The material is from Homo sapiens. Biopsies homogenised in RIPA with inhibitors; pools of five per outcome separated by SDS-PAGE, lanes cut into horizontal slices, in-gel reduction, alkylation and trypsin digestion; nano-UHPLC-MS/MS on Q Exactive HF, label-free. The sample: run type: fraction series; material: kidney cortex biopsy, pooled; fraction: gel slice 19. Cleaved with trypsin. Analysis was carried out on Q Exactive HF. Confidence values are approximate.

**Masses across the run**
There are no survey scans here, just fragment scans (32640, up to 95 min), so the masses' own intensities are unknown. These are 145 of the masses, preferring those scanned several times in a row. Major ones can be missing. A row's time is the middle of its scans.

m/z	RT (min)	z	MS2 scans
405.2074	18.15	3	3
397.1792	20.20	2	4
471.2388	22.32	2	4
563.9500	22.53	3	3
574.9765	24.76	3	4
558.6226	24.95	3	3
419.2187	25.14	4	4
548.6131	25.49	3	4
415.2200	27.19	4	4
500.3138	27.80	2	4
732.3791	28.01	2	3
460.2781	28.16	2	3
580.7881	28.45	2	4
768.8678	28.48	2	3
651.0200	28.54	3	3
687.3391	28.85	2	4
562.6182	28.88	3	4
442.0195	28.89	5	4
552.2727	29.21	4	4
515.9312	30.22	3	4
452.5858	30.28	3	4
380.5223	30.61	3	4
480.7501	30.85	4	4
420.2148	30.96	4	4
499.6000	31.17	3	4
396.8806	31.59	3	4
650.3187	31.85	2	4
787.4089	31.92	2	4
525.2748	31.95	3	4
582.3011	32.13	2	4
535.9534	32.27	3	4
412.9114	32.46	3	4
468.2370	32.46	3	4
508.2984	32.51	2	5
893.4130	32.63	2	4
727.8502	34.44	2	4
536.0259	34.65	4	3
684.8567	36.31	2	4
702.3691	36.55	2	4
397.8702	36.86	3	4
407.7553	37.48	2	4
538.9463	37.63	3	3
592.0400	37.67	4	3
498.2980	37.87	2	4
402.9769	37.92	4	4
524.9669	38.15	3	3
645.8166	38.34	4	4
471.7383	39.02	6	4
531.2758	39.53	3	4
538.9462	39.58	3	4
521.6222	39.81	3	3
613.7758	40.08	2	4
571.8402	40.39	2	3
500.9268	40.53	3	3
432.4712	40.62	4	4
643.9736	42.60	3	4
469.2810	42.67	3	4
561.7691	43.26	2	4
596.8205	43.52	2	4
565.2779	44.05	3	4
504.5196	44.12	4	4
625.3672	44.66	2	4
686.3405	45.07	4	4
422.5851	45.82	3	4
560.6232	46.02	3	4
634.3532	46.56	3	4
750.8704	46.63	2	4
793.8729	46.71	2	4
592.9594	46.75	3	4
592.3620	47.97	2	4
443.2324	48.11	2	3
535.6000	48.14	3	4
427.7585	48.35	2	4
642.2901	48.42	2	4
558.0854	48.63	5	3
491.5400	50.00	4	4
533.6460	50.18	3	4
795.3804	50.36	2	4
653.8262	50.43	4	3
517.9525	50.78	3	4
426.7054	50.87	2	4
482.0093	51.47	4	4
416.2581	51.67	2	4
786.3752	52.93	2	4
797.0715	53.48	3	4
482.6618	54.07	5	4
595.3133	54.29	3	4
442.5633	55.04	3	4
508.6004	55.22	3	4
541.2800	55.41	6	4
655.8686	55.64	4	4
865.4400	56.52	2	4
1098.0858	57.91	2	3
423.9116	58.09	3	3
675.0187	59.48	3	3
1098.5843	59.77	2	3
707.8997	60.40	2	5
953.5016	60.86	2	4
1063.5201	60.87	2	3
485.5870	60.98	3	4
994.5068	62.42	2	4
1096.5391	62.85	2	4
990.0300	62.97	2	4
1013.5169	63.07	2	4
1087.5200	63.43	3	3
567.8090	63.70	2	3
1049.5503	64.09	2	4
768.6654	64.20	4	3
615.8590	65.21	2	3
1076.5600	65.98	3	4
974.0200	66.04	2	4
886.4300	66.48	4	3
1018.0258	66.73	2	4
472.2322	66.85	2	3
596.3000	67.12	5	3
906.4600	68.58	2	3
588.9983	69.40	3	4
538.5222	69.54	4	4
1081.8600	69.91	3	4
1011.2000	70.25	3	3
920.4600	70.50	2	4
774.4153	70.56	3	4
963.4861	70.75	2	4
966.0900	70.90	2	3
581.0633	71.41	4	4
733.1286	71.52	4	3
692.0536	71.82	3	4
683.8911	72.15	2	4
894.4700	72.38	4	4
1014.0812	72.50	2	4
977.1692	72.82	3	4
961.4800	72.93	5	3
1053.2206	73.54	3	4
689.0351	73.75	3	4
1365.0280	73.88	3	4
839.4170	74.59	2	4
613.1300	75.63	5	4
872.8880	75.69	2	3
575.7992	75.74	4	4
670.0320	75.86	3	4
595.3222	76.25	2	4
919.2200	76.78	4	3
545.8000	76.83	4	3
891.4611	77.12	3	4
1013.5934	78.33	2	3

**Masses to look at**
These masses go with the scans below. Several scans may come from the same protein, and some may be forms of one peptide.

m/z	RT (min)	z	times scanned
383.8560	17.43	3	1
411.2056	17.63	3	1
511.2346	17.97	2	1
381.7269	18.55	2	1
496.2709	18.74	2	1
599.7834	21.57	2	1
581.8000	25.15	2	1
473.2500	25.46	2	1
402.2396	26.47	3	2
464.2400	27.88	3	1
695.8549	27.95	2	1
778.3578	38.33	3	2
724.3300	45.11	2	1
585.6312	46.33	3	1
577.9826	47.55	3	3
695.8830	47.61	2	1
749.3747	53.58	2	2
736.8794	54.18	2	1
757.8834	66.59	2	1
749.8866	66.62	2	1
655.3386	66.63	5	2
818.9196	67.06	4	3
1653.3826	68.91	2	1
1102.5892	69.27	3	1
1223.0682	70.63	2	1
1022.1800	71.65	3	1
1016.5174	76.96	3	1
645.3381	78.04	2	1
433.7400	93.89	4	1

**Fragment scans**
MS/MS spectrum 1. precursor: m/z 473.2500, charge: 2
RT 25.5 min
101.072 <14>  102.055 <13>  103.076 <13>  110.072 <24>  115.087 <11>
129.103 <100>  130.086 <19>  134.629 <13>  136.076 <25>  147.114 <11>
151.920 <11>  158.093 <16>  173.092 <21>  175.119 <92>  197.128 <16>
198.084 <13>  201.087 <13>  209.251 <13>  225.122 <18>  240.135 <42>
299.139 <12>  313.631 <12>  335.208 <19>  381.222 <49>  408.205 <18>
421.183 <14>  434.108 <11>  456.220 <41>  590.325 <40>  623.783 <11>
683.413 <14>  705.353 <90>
Explained peaks: none
Peptide candidates: no reliable match

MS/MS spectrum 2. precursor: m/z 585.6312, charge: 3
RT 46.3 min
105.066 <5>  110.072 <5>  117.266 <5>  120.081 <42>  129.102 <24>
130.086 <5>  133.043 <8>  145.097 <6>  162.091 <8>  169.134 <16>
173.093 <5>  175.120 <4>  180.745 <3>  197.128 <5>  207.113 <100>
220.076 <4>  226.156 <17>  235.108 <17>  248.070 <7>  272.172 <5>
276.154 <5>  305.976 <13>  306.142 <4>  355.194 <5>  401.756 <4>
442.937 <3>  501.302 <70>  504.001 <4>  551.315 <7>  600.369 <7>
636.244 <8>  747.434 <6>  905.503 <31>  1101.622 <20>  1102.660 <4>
Explained peaks:
120.081  imm(F)
129.102  y1-H2O
130.086  y1-NH3
133.043  imm(C(cam))
145.097  int. TA-CO
169.134  int. PV-CO
173.093  int. TA
197.128  int. PV
207.113  a2
220.076  int. SC[+57.0215]-CO
226.156  int. PK
235.108  b2
248.070  int. SC[+57.0215]
276.154  y2
306.142  int. SAF
355.194  int. PKE
501.302  y4
551.315  y10^2+
600.369  y5
636.244  b6-H2O
747.434  y6
905.503  y8
1101.622  y10
Peptide candidates:
- SFTASC[+57.0215]PVSAFVPKEK 0.90
Protein: Oxaloacetate tautomerase FAHD1, mitochondrial (FAHD1, Q6P587)

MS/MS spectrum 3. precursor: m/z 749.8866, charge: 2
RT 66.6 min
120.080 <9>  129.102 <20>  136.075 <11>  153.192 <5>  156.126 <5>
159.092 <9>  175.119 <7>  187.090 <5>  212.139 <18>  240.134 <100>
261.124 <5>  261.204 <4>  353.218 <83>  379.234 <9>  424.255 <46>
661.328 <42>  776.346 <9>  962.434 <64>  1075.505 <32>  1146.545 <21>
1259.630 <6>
Explained peaks:
159.092  imm(W)
175.119  y1
212.139  a2
240.134  b2
353.218  b3
424.255  b4
661.328  y6
776.346  y7
962.434  y8
1075.505  y9
1146.545  y10
1259.630  y11
Peptide candidates:
- [+26.0157]-VNLAIWDTAGQER 0.90
Protein: Ras-related protein Rab-21 (RAB21, Q9UL25)

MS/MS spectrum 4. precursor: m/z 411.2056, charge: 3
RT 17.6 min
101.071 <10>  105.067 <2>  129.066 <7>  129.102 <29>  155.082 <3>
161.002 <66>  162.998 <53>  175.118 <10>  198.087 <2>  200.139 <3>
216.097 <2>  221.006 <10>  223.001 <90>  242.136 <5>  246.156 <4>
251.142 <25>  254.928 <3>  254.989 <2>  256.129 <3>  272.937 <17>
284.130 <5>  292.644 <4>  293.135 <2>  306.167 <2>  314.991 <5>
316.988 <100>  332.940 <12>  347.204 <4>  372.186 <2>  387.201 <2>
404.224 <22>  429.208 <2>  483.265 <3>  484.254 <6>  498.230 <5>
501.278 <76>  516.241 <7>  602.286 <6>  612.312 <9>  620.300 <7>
Explained peaks:
101.071  imm(Q)
175.118  y1
200.139  b2
242.136  y5-H2O^2+
246.156  y2
251.142  y5^2+
256.129  int. PGT
293.135  b7-H2O^2+
306.167  y6-H2O^2+
347.204  y3
372.186  b4
387.201  y4-NH3
404.224  y4
429.208  b5
483.265  y5-H2O
484.254  y5-NH3
498.230  b6-H2O
501.278  y5
516.241  b6
612.312  y6-NH3
Peptide candidates:
- AKGN[+0.9840]GSSQPGTAR 0.95
Protein: Ras-related protein Rab-21 (RAB21, Q9UL25)

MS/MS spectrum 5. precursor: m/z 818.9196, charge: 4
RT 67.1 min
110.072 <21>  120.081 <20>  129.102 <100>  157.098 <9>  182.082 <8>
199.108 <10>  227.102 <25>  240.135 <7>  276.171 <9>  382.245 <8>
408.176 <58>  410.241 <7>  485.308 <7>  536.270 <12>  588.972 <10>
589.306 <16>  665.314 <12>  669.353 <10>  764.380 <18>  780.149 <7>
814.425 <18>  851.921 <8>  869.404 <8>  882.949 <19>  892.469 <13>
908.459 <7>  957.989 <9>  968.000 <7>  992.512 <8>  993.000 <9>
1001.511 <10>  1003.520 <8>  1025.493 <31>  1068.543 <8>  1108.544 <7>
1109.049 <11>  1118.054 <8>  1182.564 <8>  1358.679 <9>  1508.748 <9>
Explained peaks:
110.072  imm(H)
120.081  imm(F)
129.102  a2
157.098  b2
182.082  y1
199.108  int. PE-CO
227.102  int. PE
276.171  int. FK
382.245  a5
408.176  y3
410.241  b5
485.308  int. KVEK
536.270  y4
588.972  y15^3+
589.306  y15^3+ iso1
665.314  y5
669.353  y18^3+
764.380  y6
814.425  y14^2+
851.921  b17^2+
882.949  y15^2+
892.469  y7
908.459  b18^2+
957.989  b19^2+
968.000  y17^2+
992.512  b20-H2O^2+
993.000  b20-NH3^2+
1001.511  b20^2+
1003.520  y18^2+
1025.493  b10
1108.544  b22-H2O^2+
1109.049  b22-NH3^2+
1182.564  b23-NH3^2+
1358.679  y11
1508.748  b15
Peptide candidates:
- GVGPVKENDEIEAGIHGLVSMTFKVEKPEY 0.99
Protein: Oxaloacetate tautomerase FAHD1, mitochondrial (FAHD1, Q6P587)

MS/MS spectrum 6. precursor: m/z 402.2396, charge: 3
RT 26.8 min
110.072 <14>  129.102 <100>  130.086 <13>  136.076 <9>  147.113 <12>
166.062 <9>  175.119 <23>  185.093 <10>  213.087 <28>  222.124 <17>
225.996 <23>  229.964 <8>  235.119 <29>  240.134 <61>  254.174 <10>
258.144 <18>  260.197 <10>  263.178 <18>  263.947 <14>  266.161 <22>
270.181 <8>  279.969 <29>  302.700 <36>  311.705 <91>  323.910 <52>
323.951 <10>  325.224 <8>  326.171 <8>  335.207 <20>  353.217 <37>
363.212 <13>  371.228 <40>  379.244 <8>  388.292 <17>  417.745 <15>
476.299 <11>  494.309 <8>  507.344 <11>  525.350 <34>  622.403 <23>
Explained peaks:
110.072  imm(H)
129.102  y1-H2O
130.086  y1-NH3
147.113  y1
185.093  int. PD-CO
213.087  int. PD
235.119  int. PH
240.134  b2-H2O
258.144  b2
260.197  y2
263.178  y4^2+
266.161  int. HK
311.705  y5^2+
326.171  int. IPD
353.217  b3-H2O
363.212  int. PHK
371.228  b3
379.244  int. HKL
388.292  y3
417.745  y7^2+
476.299  int. PHKL
525.350  y4
622.403  y5
Peptide candidates:
- EKIPDPHKLK 0.99
Protein: Oxaloacetate tautomerase FAHD1, mitochondrial (FAHD1, Q6P587)

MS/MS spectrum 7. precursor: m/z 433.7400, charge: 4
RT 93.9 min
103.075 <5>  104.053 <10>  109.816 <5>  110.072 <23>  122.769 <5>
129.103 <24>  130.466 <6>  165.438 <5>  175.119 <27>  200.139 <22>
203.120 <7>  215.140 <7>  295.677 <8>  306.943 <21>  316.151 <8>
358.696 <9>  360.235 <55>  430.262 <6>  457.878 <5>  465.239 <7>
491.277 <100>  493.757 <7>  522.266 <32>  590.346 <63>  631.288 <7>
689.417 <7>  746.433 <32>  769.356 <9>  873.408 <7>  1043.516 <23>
Explained peaks:
104.053  imm(M)
110.072  imm(H)
175.119  y1
200.139  a2
295.677  y5^2+
316.151  b5^2+
360.235  y3
430.262  y8^2+
491.277  y4
493.757  b8^2+
522.266  b9^2+
590.346  y5
631.288  b5
689.417  y6
746.433  y7
873.408  b7
1043.516  b9
Peptide candidates:
- NLHHELELGVVMGKR 0.99
Protein: Oxaloacetate tautomerase FAHD1, mitochondrial (FAHD1, Q6P587)

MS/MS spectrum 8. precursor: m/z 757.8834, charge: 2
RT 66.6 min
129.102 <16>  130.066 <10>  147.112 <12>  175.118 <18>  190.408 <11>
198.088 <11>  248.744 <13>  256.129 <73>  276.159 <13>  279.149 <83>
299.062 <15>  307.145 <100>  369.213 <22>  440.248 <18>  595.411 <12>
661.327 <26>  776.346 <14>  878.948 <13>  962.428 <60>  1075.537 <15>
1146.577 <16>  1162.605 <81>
Against scan 3, this peptide measures about 15.99 Da heavier. Shared peaks include that scan's y1, y6, y7 and y8. Moved by the same mass: scan 3's b2 to 256.129, b3 to 369.213, b4 to 440.248.
Explained peaks:
175.118  y1
256.129  b2
369.213  b3
440.248  b4
661.327  y6
776.346  y7
962.428  y8
Peptide candidates:
- [+42.0106]-VNLAIWDTAGQER 0.85
Protein: Ras-related protein Rab-21 (RAB21, Q9UL25)

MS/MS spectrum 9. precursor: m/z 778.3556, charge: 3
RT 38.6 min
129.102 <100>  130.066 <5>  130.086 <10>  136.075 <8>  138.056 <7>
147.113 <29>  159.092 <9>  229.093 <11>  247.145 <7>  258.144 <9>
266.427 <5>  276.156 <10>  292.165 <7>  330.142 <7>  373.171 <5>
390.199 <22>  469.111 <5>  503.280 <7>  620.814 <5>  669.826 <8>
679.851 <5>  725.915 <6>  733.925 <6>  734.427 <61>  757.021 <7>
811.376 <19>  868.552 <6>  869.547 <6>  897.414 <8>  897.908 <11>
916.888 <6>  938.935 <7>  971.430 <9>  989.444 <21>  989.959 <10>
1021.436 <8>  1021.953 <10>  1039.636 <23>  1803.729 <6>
Explained peaks:
129.102  y1-H2O
130.066  y2-NH3^2+
130.086  y1-NH3
136.075  imm(Y)
147.113  y1
159.092  imm(W)
258.144  y2-H2O
276.156  y2
292.165  b2
373.171  y3-NH3
390.199  y3
503.280  y4
669.826  y10^2+
757.021  prec-CH4SO^3+
897.414  y15^2+
Peptide candidates:
- KYTM[+15.9949]GDAPDYDRSQWLNEK 0.90
Protein: Glutathione S-transferase Mu 1 (GSTM1, P09488) (or a close relative)

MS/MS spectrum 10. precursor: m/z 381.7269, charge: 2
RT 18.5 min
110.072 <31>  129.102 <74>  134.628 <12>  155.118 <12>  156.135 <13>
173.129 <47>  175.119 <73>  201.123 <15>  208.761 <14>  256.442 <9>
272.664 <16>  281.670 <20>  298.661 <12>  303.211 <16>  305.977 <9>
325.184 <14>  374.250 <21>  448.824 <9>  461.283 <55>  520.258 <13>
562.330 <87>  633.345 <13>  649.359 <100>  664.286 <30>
Explained peaks:
173.129  a2
175.119  y1
201.123  b2
272.664  y5-H2O^2+
281.670  y5^2+
303.211  y2
325.184  y6^2+
374.250  y3
461.283  y4
562.330  y5
649.359  y6
Peptide candidates:
- LSTSAKR 0.99
Protein: Ubiquitin-conjugating enzyme E2 E2 (UBE2E2, Q96LR5) (or a close relative)

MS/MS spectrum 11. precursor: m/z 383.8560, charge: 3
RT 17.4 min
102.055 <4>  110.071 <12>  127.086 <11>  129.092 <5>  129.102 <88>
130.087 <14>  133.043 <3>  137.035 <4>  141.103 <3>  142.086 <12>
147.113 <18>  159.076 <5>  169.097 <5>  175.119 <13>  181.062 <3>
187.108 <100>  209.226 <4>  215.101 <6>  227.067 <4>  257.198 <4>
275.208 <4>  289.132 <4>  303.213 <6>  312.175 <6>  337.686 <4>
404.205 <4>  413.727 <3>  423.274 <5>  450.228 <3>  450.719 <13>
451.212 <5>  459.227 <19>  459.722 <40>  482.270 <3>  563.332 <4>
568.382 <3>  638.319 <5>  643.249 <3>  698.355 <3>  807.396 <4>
Explained peaks:
102.055  imm(E)
129.102  y1-H2O
130.087  y1-NH3
133.043  imm(C(cam))
147.113  y1
187.108  a2
215.101  b2
257.198  y2-H2O
275.208  y2
289.132  int. C[+57.0215]K
337.686  y5-H2O^2+
404.205  y6^2+
459.227  y7-H2O^2+
459.722  y7-NH3^2+
563.332  y4
807.396  y6
Peptide candidates:
- DVQDEC[+57.0215]KKK 0.98
Protein: Oxaloacetate tautomerase FAHD1, mitochondrial (FAHD1, Q6P587)

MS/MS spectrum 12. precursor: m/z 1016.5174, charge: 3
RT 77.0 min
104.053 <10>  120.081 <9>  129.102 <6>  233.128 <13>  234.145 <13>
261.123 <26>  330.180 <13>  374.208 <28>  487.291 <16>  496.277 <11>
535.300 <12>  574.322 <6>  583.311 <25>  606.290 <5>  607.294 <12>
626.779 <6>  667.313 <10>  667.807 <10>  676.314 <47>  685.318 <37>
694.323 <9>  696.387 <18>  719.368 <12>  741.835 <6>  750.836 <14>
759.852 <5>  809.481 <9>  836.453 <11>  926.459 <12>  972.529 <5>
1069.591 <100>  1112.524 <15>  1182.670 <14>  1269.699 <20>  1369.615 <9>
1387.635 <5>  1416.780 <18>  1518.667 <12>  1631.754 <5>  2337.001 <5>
Explained peaks:
104.053  imm(M)
120.081  imm(F)
129.102  y1-H2O
233.128  int. PY-CO
234.145  y2
261.123  int. PY
374.208  int. IPY
487.291  int. IPYI
496.277  y4
535.300  y9^2+
574.322  int. PYIIS
583.311  y5
607.294  b11^2+
685.318  b13-H2O^2+
694.323  b13^2+
696.387  y6
750.836  b14-H2O^2+
759.852  b14^2+
809.481  y7
926.459  b8
972.529  y8
1069.591  y9
1112.524  b10
1182.670  y10
1269.699  y11
1369.615  b13-H2O
1387.635  b13
1416.780  y12
1518.667  b14
1631.754  b15
Peptide candidates:
- VNGELRQEGETSSMIFSIPYIISYVSK 0.99
Protein: Oxaloacetate tautomerase FAHD1, mitochondrial (FAHD1, Q6P587)

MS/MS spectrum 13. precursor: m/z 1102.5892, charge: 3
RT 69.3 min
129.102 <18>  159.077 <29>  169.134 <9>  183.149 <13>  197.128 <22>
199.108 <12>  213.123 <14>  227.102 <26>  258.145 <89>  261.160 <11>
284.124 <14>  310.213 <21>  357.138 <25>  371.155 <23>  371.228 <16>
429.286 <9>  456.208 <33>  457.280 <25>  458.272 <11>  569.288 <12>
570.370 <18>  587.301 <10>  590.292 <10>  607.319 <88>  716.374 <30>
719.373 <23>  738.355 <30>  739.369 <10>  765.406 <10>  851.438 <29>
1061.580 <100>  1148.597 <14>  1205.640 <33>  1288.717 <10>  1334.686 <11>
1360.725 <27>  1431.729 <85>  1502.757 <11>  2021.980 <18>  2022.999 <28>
Explained peaks:
159.077  b2
169.134  int. PV-CO
197.128  int. PV
199.108  int. EP-CO
227.102  int. EP
258.145  b3
261.160  int. LF
284.124  int. PEG
310.213  int. PVL
371.155  int. PEGS
371.228  b4
457.280  int. PVLF
569.288  b6-H2O
587.301  b6
590.292  y5-NH3
607.319  y5
716.374  y13^2+
738.355  y6
765.406  b8-H2O
851.438  y7
1061.580  y9
1148.597  y10
1205.640  y11
1334.686  y12
1431.729  y13
1502.757  y14
2021.980  y19
2022.999  y19 iso1
Peptide candidates:
- SAVLSEPVLFLKPSTAYAPEGSPILMPAYTR 0.90
Protein: Oxaloacetate tautomerase FAHD1, mitochondrial (FAHD1, Q6P587)

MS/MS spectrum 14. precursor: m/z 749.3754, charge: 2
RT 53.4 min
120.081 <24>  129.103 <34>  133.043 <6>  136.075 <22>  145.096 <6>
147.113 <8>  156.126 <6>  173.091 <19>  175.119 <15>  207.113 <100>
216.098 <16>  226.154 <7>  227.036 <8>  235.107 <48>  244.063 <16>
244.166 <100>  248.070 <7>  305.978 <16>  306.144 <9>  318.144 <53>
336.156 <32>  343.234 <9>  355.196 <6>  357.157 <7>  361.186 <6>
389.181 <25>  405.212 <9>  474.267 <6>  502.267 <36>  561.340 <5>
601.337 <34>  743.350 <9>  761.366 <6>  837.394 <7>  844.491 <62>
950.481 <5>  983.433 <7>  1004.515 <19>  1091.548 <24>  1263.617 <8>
Relative to scan 2, the neutral mass is about 257.14 Da lighter. Shared peaks include scan 2's b2. Moved by the same mass: that scan's y4 to 244.166 (y2 here), y5 to 343.234 (y3 here), y10 to 844.491 (y8 here).
Explained peaks:
120.081  imm(F)
129.103  y1-H2O
133.043  imm(C(cam))
145.096  int. TA-CO
147.113  y1
173.091  int. TA
207.113  a2
226.154  y2-H2O
235.107  b2
244.166  y2
248.070  int. SC[+57.0215]
306.144  int. SAF
318.144  b3-H2O
336.156  b3
343.234  y3
355.196  int. PVSA
357.157  int. C[+57.0215]PV
389.181  b4-H2O
405.212  int. VSAF
502.267  int. PVSAF
561.340  y5
601.337  int. PVSAFV
844.491  y8
1004.515  y9
1091.548  y10
Peptide candidates:
- SFTASC[+57.0215]PVSAFVPK 0.99
Protein: Oxaloacetate tautomerase FAHD1, mitochondrial (FAHD1, Q6P587)

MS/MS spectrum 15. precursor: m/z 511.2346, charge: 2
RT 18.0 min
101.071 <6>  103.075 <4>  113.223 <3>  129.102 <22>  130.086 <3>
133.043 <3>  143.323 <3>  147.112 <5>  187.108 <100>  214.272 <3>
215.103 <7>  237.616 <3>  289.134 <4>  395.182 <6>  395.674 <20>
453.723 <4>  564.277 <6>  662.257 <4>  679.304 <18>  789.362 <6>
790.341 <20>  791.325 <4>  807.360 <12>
Relative to scan 11, this peptide measures about 128.09 Da lighter. Shared peaks include that scan's b2 and y1. Moved by the same mass: scan 11's y6 to 679.304 (y5 here).
Explained peaks:
101.071  imm(Q)
129.102  y1-H2O
130.086  y1-NH3
133.043  imm(C(cam))
147.112  y1
187.108  a2
215.103  b2
289.134  int. C[+57.0215]K
395.182  y6-H2O^2+
395.674  y6-NH3^2+
453.723  y7^2+
564.277  y4
679.304  y5
789.362  y6-H2O
790.341  y6-NH3
807.360  y6
Peptide candidates:
- DVQDEC[+57.0215]KK 0.99
Protein: Oxaloacetate tautomerase FAHD1, mitochondrial (FAHD1, Q6P587)

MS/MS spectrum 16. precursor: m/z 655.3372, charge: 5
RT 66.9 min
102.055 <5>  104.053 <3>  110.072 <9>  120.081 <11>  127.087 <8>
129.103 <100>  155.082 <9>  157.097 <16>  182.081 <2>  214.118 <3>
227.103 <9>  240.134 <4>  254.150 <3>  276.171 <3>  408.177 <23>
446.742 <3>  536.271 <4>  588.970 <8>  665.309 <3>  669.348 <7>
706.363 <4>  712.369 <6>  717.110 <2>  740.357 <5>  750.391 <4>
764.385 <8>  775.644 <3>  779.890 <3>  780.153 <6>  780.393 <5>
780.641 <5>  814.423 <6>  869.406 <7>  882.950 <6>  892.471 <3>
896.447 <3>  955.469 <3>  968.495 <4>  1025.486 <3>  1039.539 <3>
Same neutral mass as scan 5, at another charge and at about the same time. The peaks in common include that scan's y4, y5, y6, y7, y14^2+, y15^2+, y15^3+ and y18^3+.
Explained peaks:
102.055  imm(E)
104.053  imm(M)
110.072  imm(H)
120.081  imm(F)
127.087  int. GP-CO
129.103  a2
155.082  int. GP
157.097  b2
182.081  y1
214.118  b3
227.103  int. PE
254.150  int. VGP
276.171  int. FK
408.177  y3
446.742  y7^2+
536.271  y4
588.970  y15^3+
665.309  y5
669.348  y18^3+
712.369  y19^3+
764.385  y6
814.423  y14^2+
882.950  y15^2+
892.471  y7
896.447  b9
1025.486  b10
1039.539  y8
Peptide candidates:
- GVGPVKENDEIEAGIHGLVSMTFKVEKPEY 0.99
Protein: Oxaloacetate tautomerase FAHD1, mitochondrial (FAHD1, Q6P587)

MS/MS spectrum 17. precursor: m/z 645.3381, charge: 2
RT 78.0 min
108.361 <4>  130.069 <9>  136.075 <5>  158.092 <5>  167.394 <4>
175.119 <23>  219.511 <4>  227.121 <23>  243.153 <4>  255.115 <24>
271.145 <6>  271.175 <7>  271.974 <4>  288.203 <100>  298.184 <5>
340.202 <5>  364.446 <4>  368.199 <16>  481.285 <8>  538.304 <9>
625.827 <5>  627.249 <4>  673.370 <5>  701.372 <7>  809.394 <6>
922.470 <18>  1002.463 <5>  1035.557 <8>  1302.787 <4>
Explained peaks:
136.075  imm(Y)
158.092  y1-NH3
175.119  y1
227.121  a2
255.115  b2
271.175  y2-NH3
288.203  y2
340.202  a3
368.199  b3
481.285  b4
538.304  b5
673.370  a6
701.372  b6
809.394  y6
922.470  y7
1002.463  b8
1035.557  y8
Peptide candidates:
- [+26.0157]-PMILGYWDIR 0.85
Protein: Glutathione S-transferase Mu 1 (GSTM1, P09488)

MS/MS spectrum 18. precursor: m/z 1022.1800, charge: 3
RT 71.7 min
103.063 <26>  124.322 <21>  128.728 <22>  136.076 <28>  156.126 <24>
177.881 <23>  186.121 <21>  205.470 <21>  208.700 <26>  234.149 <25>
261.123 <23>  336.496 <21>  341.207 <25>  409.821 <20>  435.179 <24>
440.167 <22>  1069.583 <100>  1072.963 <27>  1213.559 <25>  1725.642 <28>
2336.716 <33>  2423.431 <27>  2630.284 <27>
Explained peaks:
136.076  imm(Y)
234.149  y2
1069.583  y9
Peptide candidates:
- VN[+0.9840]GELRQEGETSSM[+15.9949]IFSIPYIISYVSK 0.45
- VNGELRQEGETSSM[+15.9949]IFSIPYIISYVSK picked at isotope +1 0.10
The extra dalton could be deamidation or an isotope peak.
Protein: Oxaloacetate tautomerase FAHD1, mitochondrial (FAHD1, Q6P587), if the peptide is right

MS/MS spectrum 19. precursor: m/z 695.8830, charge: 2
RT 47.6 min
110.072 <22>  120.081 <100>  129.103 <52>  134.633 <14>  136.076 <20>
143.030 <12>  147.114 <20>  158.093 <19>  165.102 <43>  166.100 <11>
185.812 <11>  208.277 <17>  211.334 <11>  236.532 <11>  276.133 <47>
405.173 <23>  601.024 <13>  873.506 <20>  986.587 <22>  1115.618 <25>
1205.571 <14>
Explained peaks:
120.081  imm(F)
129.103  y1-H2O
147.114  y1
276.133  b2
405.173  b3
873.506  y7
986.587  y8
1115.618  y9
Peptide candidates:
- FQELLQDLEKK 0.90
Protein: Large ribosomal subunit protein mL64 (GADD45GIP1, Q8TAE8)

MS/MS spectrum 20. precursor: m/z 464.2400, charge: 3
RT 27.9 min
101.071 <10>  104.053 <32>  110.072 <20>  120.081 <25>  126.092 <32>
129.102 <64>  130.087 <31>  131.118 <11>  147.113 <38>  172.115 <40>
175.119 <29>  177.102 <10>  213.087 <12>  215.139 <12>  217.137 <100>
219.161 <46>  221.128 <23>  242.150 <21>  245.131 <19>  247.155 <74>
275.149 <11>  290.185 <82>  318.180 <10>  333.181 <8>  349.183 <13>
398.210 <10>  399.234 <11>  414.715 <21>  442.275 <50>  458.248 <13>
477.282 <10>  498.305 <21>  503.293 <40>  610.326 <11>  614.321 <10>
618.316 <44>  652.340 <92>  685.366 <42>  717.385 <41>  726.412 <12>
Explained peaks:
101.071  imm(Q)
104.053  imm(M)
129.102  y1-H2O
130.087  y1-NH3
147.113  y1
217.137  a2
245.131  b2
414.715  y7-NH3^2+
503.293  y4
618.316  y5
717.385  y6
Peptide candidates:
- MIETAQVDERAK 0.90
Protein: Ras-related protein Rab-21 (RAB21, Q9UL25)
Probably co-isolated: RLEVLDSTKSSR (3+, m/z 464.26): y1 175.119, y3 349.183, b3 399.234, b4 498.305, b6 726.412

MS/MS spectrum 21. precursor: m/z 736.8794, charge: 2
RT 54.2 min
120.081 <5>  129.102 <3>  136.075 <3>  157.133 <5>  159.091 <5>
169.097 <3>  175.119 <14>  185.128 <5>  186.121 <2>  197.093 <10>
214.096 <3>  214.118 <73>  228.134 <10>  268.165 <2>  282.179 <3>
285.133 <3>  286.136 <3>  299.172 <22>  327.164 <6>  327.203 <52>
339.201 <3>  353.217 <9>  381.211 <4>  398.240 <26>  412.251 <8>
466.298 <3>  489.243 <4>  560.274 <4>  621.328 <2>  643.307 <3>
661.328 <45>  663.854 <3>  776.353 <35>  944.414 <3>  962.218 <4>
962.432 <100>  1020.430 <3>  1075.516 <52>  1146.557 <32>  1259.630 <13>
Against scan 3, the neutral mass is about 26.01 Da lighter. Shared peaks include that scan's y1, y6, y7, y8, y9, y10 and y11. Moved by the same mass: scan 3's b2 to 214.118, b3 to 327.203, b4 to 398.240.
Explained peaks:
157.133  int. LA-CO
159.091  imm(W)
175.119  y1
185.128  int. LA
186.121  a2
197.093  b2-NH3
214.118  b2
228.134  int. NL
299.172  int. NLA
327.203  b3
381.211  b4-NH3
398.240  b4
489.243  y4
560.274  y5
643.307  y6-H2O
661.328  y6
776.353  y7
944.414  y8-H2O
962.432  y8
1075.516  y9
1146.557  y10
1259.630  y11
Peptide candidates:
- VNLAIWDTAGQER 0.99
Protein: Ras-related protein Rab-21 (RAB21, Q9UL25)

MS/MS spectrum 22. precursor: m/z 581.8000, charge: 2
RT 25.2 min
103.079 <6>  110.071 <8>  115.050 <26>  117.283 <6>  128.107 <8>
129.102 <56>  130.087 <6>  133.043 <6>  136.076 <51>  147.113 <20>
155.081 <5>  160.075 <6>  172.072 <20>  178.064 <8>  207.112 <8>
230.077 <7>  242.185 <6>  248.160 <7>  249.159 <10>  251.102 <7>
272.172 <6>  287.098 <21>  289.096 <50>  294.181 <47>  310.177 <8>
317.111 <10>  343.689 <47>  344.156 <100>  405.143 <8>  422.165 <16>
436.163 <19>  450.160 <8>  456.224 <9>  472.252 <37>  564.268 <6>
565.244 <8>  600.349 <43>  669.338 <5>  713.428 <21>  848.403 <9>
Explained peaks:
115.050  b2
136.076  imm(Y)
155.081  int. PG
172.072  b3
230.077  int. GGD
242.185  int. LK
287.098  b4
344.156  y5
422.165  a5
450.160  b5
472.252  y6
600.349  y7
713.428  y8
Peptide candidates:
- GGGDYLKKPGGGG 0.90
Protein: 1-acyl-sn-glycerol-3-phosphate acyltransferase alpha (AGPAT1, Q99943)

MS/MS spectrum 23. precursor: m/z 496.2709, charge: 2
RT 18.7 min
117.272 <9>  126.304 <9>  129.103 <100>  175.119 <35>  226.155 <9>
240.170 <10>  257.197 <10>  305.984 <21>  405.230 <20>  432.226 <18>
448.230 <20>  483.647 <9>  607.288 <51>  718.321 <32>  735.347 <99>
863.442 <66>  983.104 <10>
Explained peaks:
175.119  y1
240.170  b2-NH3
257.197  b2
405.230  y3
432.226  y7^2+
607.288  y5
718.321  y6-NH3
735.347  y6
863.442  y7
Peptide candidates:
- KKQSDVMR 0.99
Protein: Large ribosomal subunit protein eL15 (RPL15, P61313)

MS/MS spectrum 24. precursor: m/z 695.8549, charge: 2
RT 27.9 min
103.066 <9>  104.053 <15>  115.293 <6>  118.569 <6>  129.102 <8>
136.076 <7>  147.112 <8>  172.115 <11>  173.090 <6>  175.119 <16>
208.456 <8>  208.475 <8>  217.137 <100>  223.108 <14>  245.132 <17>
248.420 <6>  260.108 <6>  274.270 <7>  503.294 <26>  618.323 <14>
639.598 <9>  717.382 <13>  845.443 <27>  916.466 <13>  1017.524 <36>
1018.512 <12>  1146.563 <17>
Same neutral mass as scan 20, in a different charge state and at about the same time. Shared peaks include that scan's b2, y1, y4, y5 and y6.
Explained peaks:
104.053  imm(M)
129.102  y1-H2O
147.112  y1
173.090  int. TA
217.137  a2
245.132  b2
503.294  y4
618.323  y5
717.382  y6
845.443  y7
916.466  y8
1017.524  y9
1146.563  y10
Peptide candidates:
- MIETAQVDERAK 0.99
Protein: Ras-related protein Rab-21 (RAB21, Q9UL25)

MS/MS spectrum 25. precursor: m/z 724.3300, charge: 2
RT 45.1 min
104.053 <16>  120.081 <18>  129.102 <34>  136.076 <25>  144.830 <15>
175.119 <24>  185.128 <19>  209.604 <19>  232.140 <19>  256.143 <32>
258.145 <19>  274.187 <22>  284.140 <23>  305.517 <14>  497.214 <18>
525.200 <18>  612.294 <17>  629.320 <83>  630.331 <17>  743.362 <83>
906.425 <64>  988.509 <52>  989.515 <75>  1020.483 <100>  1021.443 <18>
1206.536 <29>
Explained peaks:
136.076  imm(Y)
175.119  y1
256.143  int. PW-CO
274.187  y2
284.140  int. PW
525.200  b5-NH3
612.294  y5-NH3
629.320  y5
743.362  y6
906.425  y7
1020.483  y8
1206.536  y9
Peptide candidates:
- SGPWNYNPEEVR 0.90
Protein: Type I iodothyronine deiodinase (DIO1, P49895)

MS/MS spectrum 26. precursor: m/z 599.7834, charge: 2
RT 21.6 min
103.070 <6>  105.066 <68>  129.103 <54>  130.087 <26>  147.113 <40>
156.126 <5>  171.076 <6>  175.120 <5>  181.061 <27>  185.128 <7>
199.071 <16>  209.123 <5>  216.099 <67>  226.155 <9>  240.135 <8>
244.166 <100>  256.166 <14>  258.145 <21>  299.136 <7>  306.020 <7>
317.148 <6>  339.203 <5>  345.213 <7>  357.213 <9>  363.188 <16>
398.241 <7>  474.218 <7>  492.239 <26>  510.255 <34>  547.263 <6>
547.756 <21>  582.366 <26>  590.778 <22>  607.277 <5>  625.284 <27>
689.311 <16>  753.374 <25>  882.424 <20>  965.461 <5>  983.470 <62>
Explained peaks:
129.103  y1-H2O
130.087  y1-NH3
147.113  y1
199.071  b2-NH3
216.099  b2
258.145  y2-H2O
299.136  b3-H2O
317.148  b3
363.188  y3
474.218  int. TEKD
492.239  y8^2+
510.255  y4
547.263  y9-H2O^2+
547.756  y9-NH3^2+
590.778  prec-H2O^2+
607.277  y5-H2O
625.284  y5
689.311  b6
753.374  y6
882.424  y7
965.461  y8-H2O
983.470  y8
Peptide candidates:
- SQTEKDFSEK 0.99
Protein: Iron-sulfur cluster co-chaperone protein HscB (HSCB, Q8IWL3)

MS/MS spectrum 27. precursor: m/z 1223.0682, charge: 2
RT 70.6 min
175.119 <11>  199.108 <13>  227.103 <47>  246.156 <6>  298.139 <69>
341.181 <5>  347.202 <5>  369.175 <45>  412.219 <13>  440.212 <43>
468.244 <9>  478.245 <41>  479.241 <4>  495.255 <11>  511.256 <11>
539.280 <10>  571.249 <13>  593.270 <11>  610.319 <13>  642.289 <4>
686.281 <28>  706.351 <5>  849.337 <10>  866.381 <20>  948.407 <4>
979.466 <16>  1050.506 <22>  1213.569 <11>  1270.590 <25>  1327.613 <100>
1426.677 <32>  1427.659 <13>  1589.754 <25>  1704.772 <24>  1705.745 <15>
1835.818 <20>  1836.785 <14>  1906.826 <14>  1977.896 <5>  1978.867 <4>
Explained peaks:
175.119  y1
199.108  int. PE-CO
227.103  int. PE
246.156  y2
298.139  int. PEA
347.202  y3
369.175  int. PEAA
440.212  int. PEAAA
468.244  b5
478.245  y4
539.280  b6
571.249  int. PEAAAM
593.270  y5
610.319  b7
706.351  y6
866.381  y7
979.466  y8
1050.506  y9
1213.569  y10
1270.590  y11
1327.613  y12
1426.677  y13
1589.754  y14
1704.772  y15
1835.818  y16
1906.826  y17
1977.896  y18
Peptide candidates:
- AVPEAAAMDYVGGYALC[+57.0215]LDMTAR 0.99
Protein: Oxaloacetate tautomerase FAHD1, mitochondrial (FAHD1, Q6P587)

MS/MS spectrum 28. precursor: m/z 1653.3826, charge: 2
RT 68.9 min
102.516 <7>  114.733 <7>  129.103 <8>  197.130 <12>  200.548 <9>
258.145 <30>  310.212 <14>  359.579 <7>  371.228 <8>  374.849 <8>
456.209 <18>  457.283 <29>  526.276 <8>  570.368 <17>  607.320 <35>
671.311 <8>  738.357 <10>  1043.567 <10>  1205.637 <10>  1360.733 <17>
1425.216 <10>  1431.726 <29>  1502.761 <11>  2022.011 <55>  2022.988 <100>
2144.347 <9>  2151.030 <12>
Same neutral mass as scan 13, at another charge and at about the same time. Recurring here: that scan's b3, b4, y5, y6, y11, y13, y14 and y19.
Explained peaks:
258.145  b3
310.212  int. PVL
371.228  b4
457.283  int. PVLF
607.320  y5
738.357  y6
1043.567  b10
1205.637  y11
1431.726  y13
1502.761  y14
2022.011  y19
Peptide candidates:
- SAVLSEPVLFLKPSTAYAPEGSPILMPAYTR 0.90
Protein: Oxaloacetate tautomerase FAHD1, mitochondrial (FAHD1, Q6P587)

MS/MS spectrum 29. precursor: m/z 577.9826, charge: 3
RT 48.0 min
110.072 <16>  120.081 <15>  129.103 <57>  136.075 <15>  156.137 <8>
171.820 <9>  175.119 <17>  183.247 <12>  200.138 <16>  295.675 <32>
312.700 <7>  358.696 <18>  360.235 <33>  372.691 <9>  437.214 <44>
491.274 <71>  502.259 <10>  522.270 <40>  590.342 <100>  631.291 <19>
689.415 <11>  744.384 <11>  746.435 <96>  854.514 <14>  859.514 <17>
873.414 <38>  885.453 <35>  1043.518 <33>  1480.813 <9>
The same neutral mass as scan 7, at another charge, but 46 min earlier. The peaks in common include that scan's b9^2+, y1, y3, y4, y5, y5^2+, y6 and y7.
Explained peaks:
110.072  imm(H)
175.119  y1
200.138  a2
295.675  y5^2+
360.235  y3
372.691  b6^2+
437.214  b7^2+
491.274  y4
502.259  b4
522.270  b9^2+
590.342  y5
631.291  b5
689.415  y6
744.384  b6
746.435  y7
859.514  y8
873.414  b7
1043.518  b9
Peptide candidates:
- NLHHELELGVVMGKR 0.99
Protein: Oxaloacetate tautomerase FAHD1, mitochondrial (FAHD1, Q6P587)

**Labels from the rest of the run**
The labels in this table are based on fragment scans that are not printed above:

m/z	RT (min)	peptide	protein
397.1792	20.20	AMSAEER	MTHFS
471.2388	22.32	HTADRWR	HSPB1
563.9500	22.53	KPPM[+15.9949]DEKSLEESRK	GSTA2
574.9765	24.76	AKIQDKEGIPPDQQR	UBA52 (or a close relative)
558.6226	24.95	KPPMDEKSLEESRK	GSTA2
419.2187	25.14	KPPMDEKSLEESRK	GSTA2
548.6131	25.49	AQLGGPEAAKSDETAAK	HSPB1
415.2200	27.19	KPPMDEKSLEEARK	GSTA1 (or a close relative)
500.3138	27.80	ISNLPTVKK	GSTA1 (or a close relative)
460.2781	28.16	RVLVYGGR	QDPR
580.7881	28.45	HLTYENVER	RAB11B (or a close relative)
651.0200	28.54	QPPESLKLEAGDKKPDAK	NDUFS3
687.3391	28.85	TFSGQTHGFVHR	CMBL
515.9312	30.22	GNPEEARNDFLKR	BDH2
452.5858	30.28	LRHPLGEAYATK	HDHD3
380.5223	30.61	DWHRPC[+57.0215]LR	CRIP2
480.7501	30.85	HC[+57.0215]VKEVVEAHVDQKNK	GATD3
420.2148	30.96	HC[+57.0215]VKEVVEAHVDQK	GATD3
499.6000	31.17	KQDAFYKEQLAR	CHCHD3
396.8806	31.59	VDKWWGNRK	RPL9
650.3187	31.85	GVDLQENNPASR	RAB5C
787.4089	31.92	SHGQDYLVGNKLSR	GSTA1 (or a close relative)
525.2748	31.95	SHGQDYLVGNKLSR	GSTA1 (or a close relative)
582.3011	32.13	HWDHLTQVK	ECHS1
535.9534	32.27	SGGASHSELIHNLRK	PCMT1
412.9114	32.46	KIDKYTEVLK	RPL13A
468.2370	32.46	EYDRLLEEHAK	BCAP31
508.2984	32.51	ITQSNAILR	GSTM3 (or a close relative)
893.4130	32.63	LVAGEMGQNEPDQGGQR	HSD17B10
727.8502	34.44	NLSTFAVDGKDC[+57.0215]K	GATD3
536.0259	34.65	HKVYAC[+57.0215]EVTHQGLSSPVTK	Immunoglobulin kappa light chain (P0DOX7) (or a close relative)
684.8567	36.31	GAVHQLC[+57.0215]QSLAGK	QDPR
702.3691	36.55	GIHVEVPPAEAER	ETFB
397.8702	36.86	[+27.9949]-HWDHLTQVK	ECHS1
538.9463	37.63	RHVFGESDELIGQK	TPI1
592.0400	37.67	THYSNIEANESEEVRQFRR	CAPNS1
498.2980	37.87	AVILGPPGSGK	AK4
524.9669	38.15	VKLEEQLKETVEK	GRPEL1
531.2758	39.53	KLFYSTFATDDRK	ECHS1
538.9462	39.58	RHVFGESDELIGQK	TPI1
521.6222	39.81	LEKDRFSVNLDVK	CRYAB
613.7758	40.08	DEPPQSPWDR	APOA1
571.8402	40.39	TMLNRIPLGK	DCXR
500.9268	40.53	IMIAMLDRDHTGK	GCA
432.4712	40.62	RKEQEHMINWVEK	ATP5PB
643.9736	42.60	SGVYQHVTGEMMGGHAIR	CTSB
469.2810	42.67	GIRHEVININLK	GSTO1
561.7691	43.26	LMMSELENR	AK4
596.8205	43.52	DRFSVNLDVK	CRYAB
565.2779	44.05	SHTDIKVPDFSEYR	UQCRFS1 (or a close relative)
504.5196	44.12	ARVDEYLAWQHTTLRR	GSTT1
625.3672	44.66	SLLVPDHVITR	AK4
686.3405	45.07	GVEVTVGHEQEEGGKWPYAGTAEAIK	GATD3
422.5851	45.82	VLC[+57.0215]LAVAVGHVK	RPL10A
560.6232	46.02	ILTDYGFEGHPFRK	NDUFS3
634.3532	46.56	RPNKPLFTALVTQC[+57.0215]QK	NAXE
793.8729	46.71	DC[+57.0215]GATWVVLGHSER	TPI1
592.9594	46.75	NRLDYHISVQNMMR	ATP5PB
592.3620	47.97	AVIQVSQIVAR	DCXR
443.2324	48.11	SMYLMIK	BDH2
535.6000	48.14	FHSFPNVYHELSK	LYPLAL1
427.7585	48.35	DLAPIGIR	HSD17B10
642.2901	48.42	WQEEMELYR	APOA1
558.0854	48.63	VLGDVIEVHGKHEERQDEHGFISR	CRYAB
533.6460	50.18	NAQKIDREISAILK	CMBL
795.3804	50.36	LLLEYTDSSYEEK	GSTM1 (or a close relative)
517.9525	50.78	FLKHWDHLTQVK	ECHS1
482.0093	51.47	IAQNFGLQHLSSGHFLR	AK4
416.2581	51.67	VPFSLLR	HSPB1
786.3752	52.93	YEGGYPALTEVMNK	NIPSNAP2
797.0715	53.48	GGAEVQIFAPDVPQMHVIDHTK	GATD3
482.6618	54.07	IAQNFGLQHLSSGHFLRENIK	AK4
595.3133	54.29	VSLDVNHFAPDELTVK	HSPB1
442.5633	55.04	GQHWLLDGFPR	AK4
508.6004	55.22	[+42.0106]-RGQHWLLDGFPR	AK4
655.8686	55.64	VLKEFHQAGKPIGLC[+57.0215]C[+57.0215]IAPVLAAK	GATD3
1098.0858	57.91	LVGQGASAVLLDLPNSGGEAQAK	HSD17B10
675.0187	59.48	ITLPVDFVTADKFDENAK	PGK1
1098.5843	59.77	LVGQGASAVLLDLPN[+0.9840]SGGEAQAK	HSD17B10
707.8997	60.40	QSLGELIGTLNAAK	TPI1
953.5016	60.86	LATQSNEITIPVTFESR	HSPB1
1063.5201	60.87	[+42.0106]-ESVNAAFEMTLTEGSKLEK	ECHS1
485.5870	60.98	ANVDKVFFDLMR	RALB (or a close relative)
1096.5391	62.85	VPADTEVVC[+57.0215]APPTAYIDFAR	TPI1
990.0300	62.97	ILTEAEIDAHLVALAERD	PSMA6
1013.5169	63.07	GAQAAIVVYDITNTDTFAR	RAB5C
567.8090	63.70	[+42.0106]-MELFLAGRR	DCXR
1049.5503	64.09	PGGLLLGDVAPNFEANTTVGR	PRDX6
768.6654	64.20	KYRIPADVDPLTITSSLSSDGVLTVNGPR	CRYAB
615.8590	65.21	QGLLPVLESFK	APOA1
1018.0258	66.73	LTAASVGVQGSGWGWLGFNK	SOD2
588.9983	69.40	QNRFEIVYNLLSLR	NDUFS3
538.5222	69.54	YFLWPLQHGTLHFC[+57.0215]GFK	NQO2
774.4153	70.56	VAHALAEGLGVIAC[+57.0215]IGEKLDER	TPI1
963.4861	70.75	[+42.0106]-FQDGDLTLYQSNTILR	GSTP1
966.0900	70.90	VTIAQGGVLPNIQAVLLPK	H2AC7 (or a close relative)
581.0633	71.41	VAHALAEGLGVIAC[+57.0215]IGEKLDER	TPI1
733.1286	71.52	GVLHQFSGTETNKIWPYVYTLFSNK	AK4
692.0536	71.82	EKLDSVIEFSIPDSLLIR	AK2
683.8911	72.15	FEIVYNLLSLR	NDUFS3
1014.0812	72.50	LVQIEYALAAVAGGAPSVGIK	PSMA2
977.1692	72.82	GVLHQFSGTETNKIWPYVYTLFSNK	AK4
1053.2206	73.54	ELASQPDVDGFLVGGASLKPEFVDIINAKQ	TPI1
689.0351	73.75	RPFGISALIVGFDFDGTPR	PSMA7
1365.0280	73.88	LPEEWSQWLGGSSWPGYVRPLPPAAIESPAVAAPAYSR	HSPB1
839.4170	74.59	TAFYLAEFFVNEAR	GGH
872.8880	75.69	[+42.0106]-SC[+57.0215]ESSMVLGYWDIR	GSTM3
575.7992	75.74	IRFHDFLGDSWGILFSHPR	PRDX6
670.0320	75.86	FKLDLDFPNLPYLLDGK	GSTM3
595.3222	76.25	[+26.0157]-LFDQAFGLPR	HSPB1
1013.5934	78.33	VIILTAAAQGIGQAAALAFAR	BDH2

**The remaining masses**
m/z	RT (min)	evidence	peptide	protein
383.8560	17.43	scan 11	DVQDEC[+57.0215]KKK	FAHD1
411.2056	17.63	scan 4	AKGN[+0.9840]GSSQPGTAR	RAB21
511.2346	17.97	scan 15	DVQDEC[+57.0215]KK	FAHD1
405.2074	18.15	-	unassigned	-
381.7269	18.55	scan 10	LSTSAKR	UBE2E2 (or a close relative)
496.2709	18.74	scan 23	KKQSDVMR	RPL15
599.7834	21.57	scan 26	SQTEKDFSEK	HSCB
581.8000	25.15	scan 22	GGGDYLKKPGGGG	AGPAT1
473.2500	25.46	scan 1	unassigned	-
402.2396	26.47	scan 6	EKIPDPHKLK	FAHD1
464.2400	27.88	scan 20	MIETAQVDERAK	RAB21
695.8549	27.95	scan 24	MIETAQVDERAK	RAB21
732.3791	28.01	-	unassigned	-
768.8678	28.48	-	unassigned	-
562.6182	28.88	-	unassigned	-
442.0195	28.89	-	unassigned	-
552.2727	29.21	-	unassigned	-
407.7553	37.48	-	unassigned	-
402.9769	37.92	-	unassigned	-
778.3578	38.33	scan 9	KYTM[+15.9949]GDAPDYDRSQWLNEK	GSTM1 (or a close relative)
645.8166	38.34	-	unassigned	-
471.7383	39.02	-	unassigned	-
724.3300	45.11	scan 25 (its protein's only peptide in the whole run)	SGPWNYNPEEVR	DIO1 (rests on one peptide)
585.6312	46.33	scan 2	SFTASC[+57.0215]PVSAFVPKEK	FAHD1
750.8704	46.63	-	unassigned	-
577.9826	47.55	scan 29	NLHHELELGVVMGKR	FAHD1
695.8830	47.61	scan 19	FQELLQDLEKK	GADD45GIP1
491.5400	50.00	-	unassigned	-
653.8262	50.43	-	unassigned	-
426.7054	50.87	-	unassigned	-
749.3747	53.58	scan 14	SFTASC[+57.0215]PVSAFVPK	FAHD1
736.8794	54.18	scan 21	VNLAIWDTAGQER	RAB21
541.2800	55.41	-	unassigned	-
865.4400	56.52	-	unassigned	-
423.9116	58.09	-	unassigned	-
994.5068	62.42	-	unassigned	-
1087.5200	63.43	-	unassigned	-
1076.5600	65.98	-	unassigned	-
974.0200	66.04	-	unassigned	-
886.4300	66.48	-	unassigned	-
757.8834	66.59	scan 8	[+42.0106]-VNLAIWDTAGQER	RAB21
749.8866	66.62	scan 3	[+26.0157]-VNLAIWDTAGQER	RAB21
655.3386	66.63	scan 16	GVGPVKENDEIEAGIHGLVSMTFKVEKPEY	FAHD1
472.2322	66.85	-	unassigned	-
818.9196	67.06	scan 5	GVGPVKENDEIEAGIHGLVSMTFKVEKPEY	FAHD1
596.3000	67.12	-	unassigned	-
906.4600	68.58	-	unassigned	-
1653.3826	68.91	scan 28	SAVLSEPVLFLKPSTAYAPEGSPILMPAYTR	FAHD1
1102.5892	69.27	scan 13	SAVLSEPVLFLKPSTAYAPEGSPILMPAYTR	FAHD1
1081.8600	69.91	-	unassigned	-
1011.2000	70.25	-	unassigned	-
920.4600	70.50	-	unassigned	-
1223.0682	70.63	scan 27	AVPEAAAMDYVGGYALC[+57.0215]LDMTAR	FAHD1
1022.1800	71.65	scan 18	VN[+0.9840]GELRQEGETSSM[+15.9949]IFSIPYIISYVSK (only a guess)	FAHD1, if the peptide is right
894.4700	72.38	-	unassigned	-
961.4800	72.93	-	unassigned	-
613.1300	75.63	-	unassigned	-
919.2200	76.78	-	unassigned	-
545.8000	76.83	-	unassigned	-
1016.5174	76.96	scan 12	VNGELRQEGETSSMIFSIPYIISYVSK	FAHD1
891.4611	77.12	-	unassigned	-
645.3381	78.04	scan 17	[+26.0157]-PMILGYWDIR	GSTM1
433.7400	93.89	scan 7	NLHHELELGVVMGKR	FAHD1

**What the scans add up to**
- Scans 2, 5, 6, 7, 11, 12, 13, 14, 15, 16, 27, 28 and 29: 10 peptides of Oxaloacetate tautomerase FAHD1, mitochondrial (FAHD1, Q6P587). These scans cover residues 33-78, 81-112, 121-144, 149-175 and 192-221 of its 221 residues. Scan 18 may belong here too.
- Scans 3, 4, 8, 20, 21 and 24: 3 peptides of Ras-related protein Rab-21 (RAB21, Q9UL25). These scans cover residues 68-80 and 180-202 of its 225 residues.
- Scans 9 and 17: 2 peptides of Glutathione S-transferase Mu 1 (GSTM1, P09488). These scans cover residues 2-11 and 32-50 of its 218 residues. 1 of the peptides could also come from a close relative.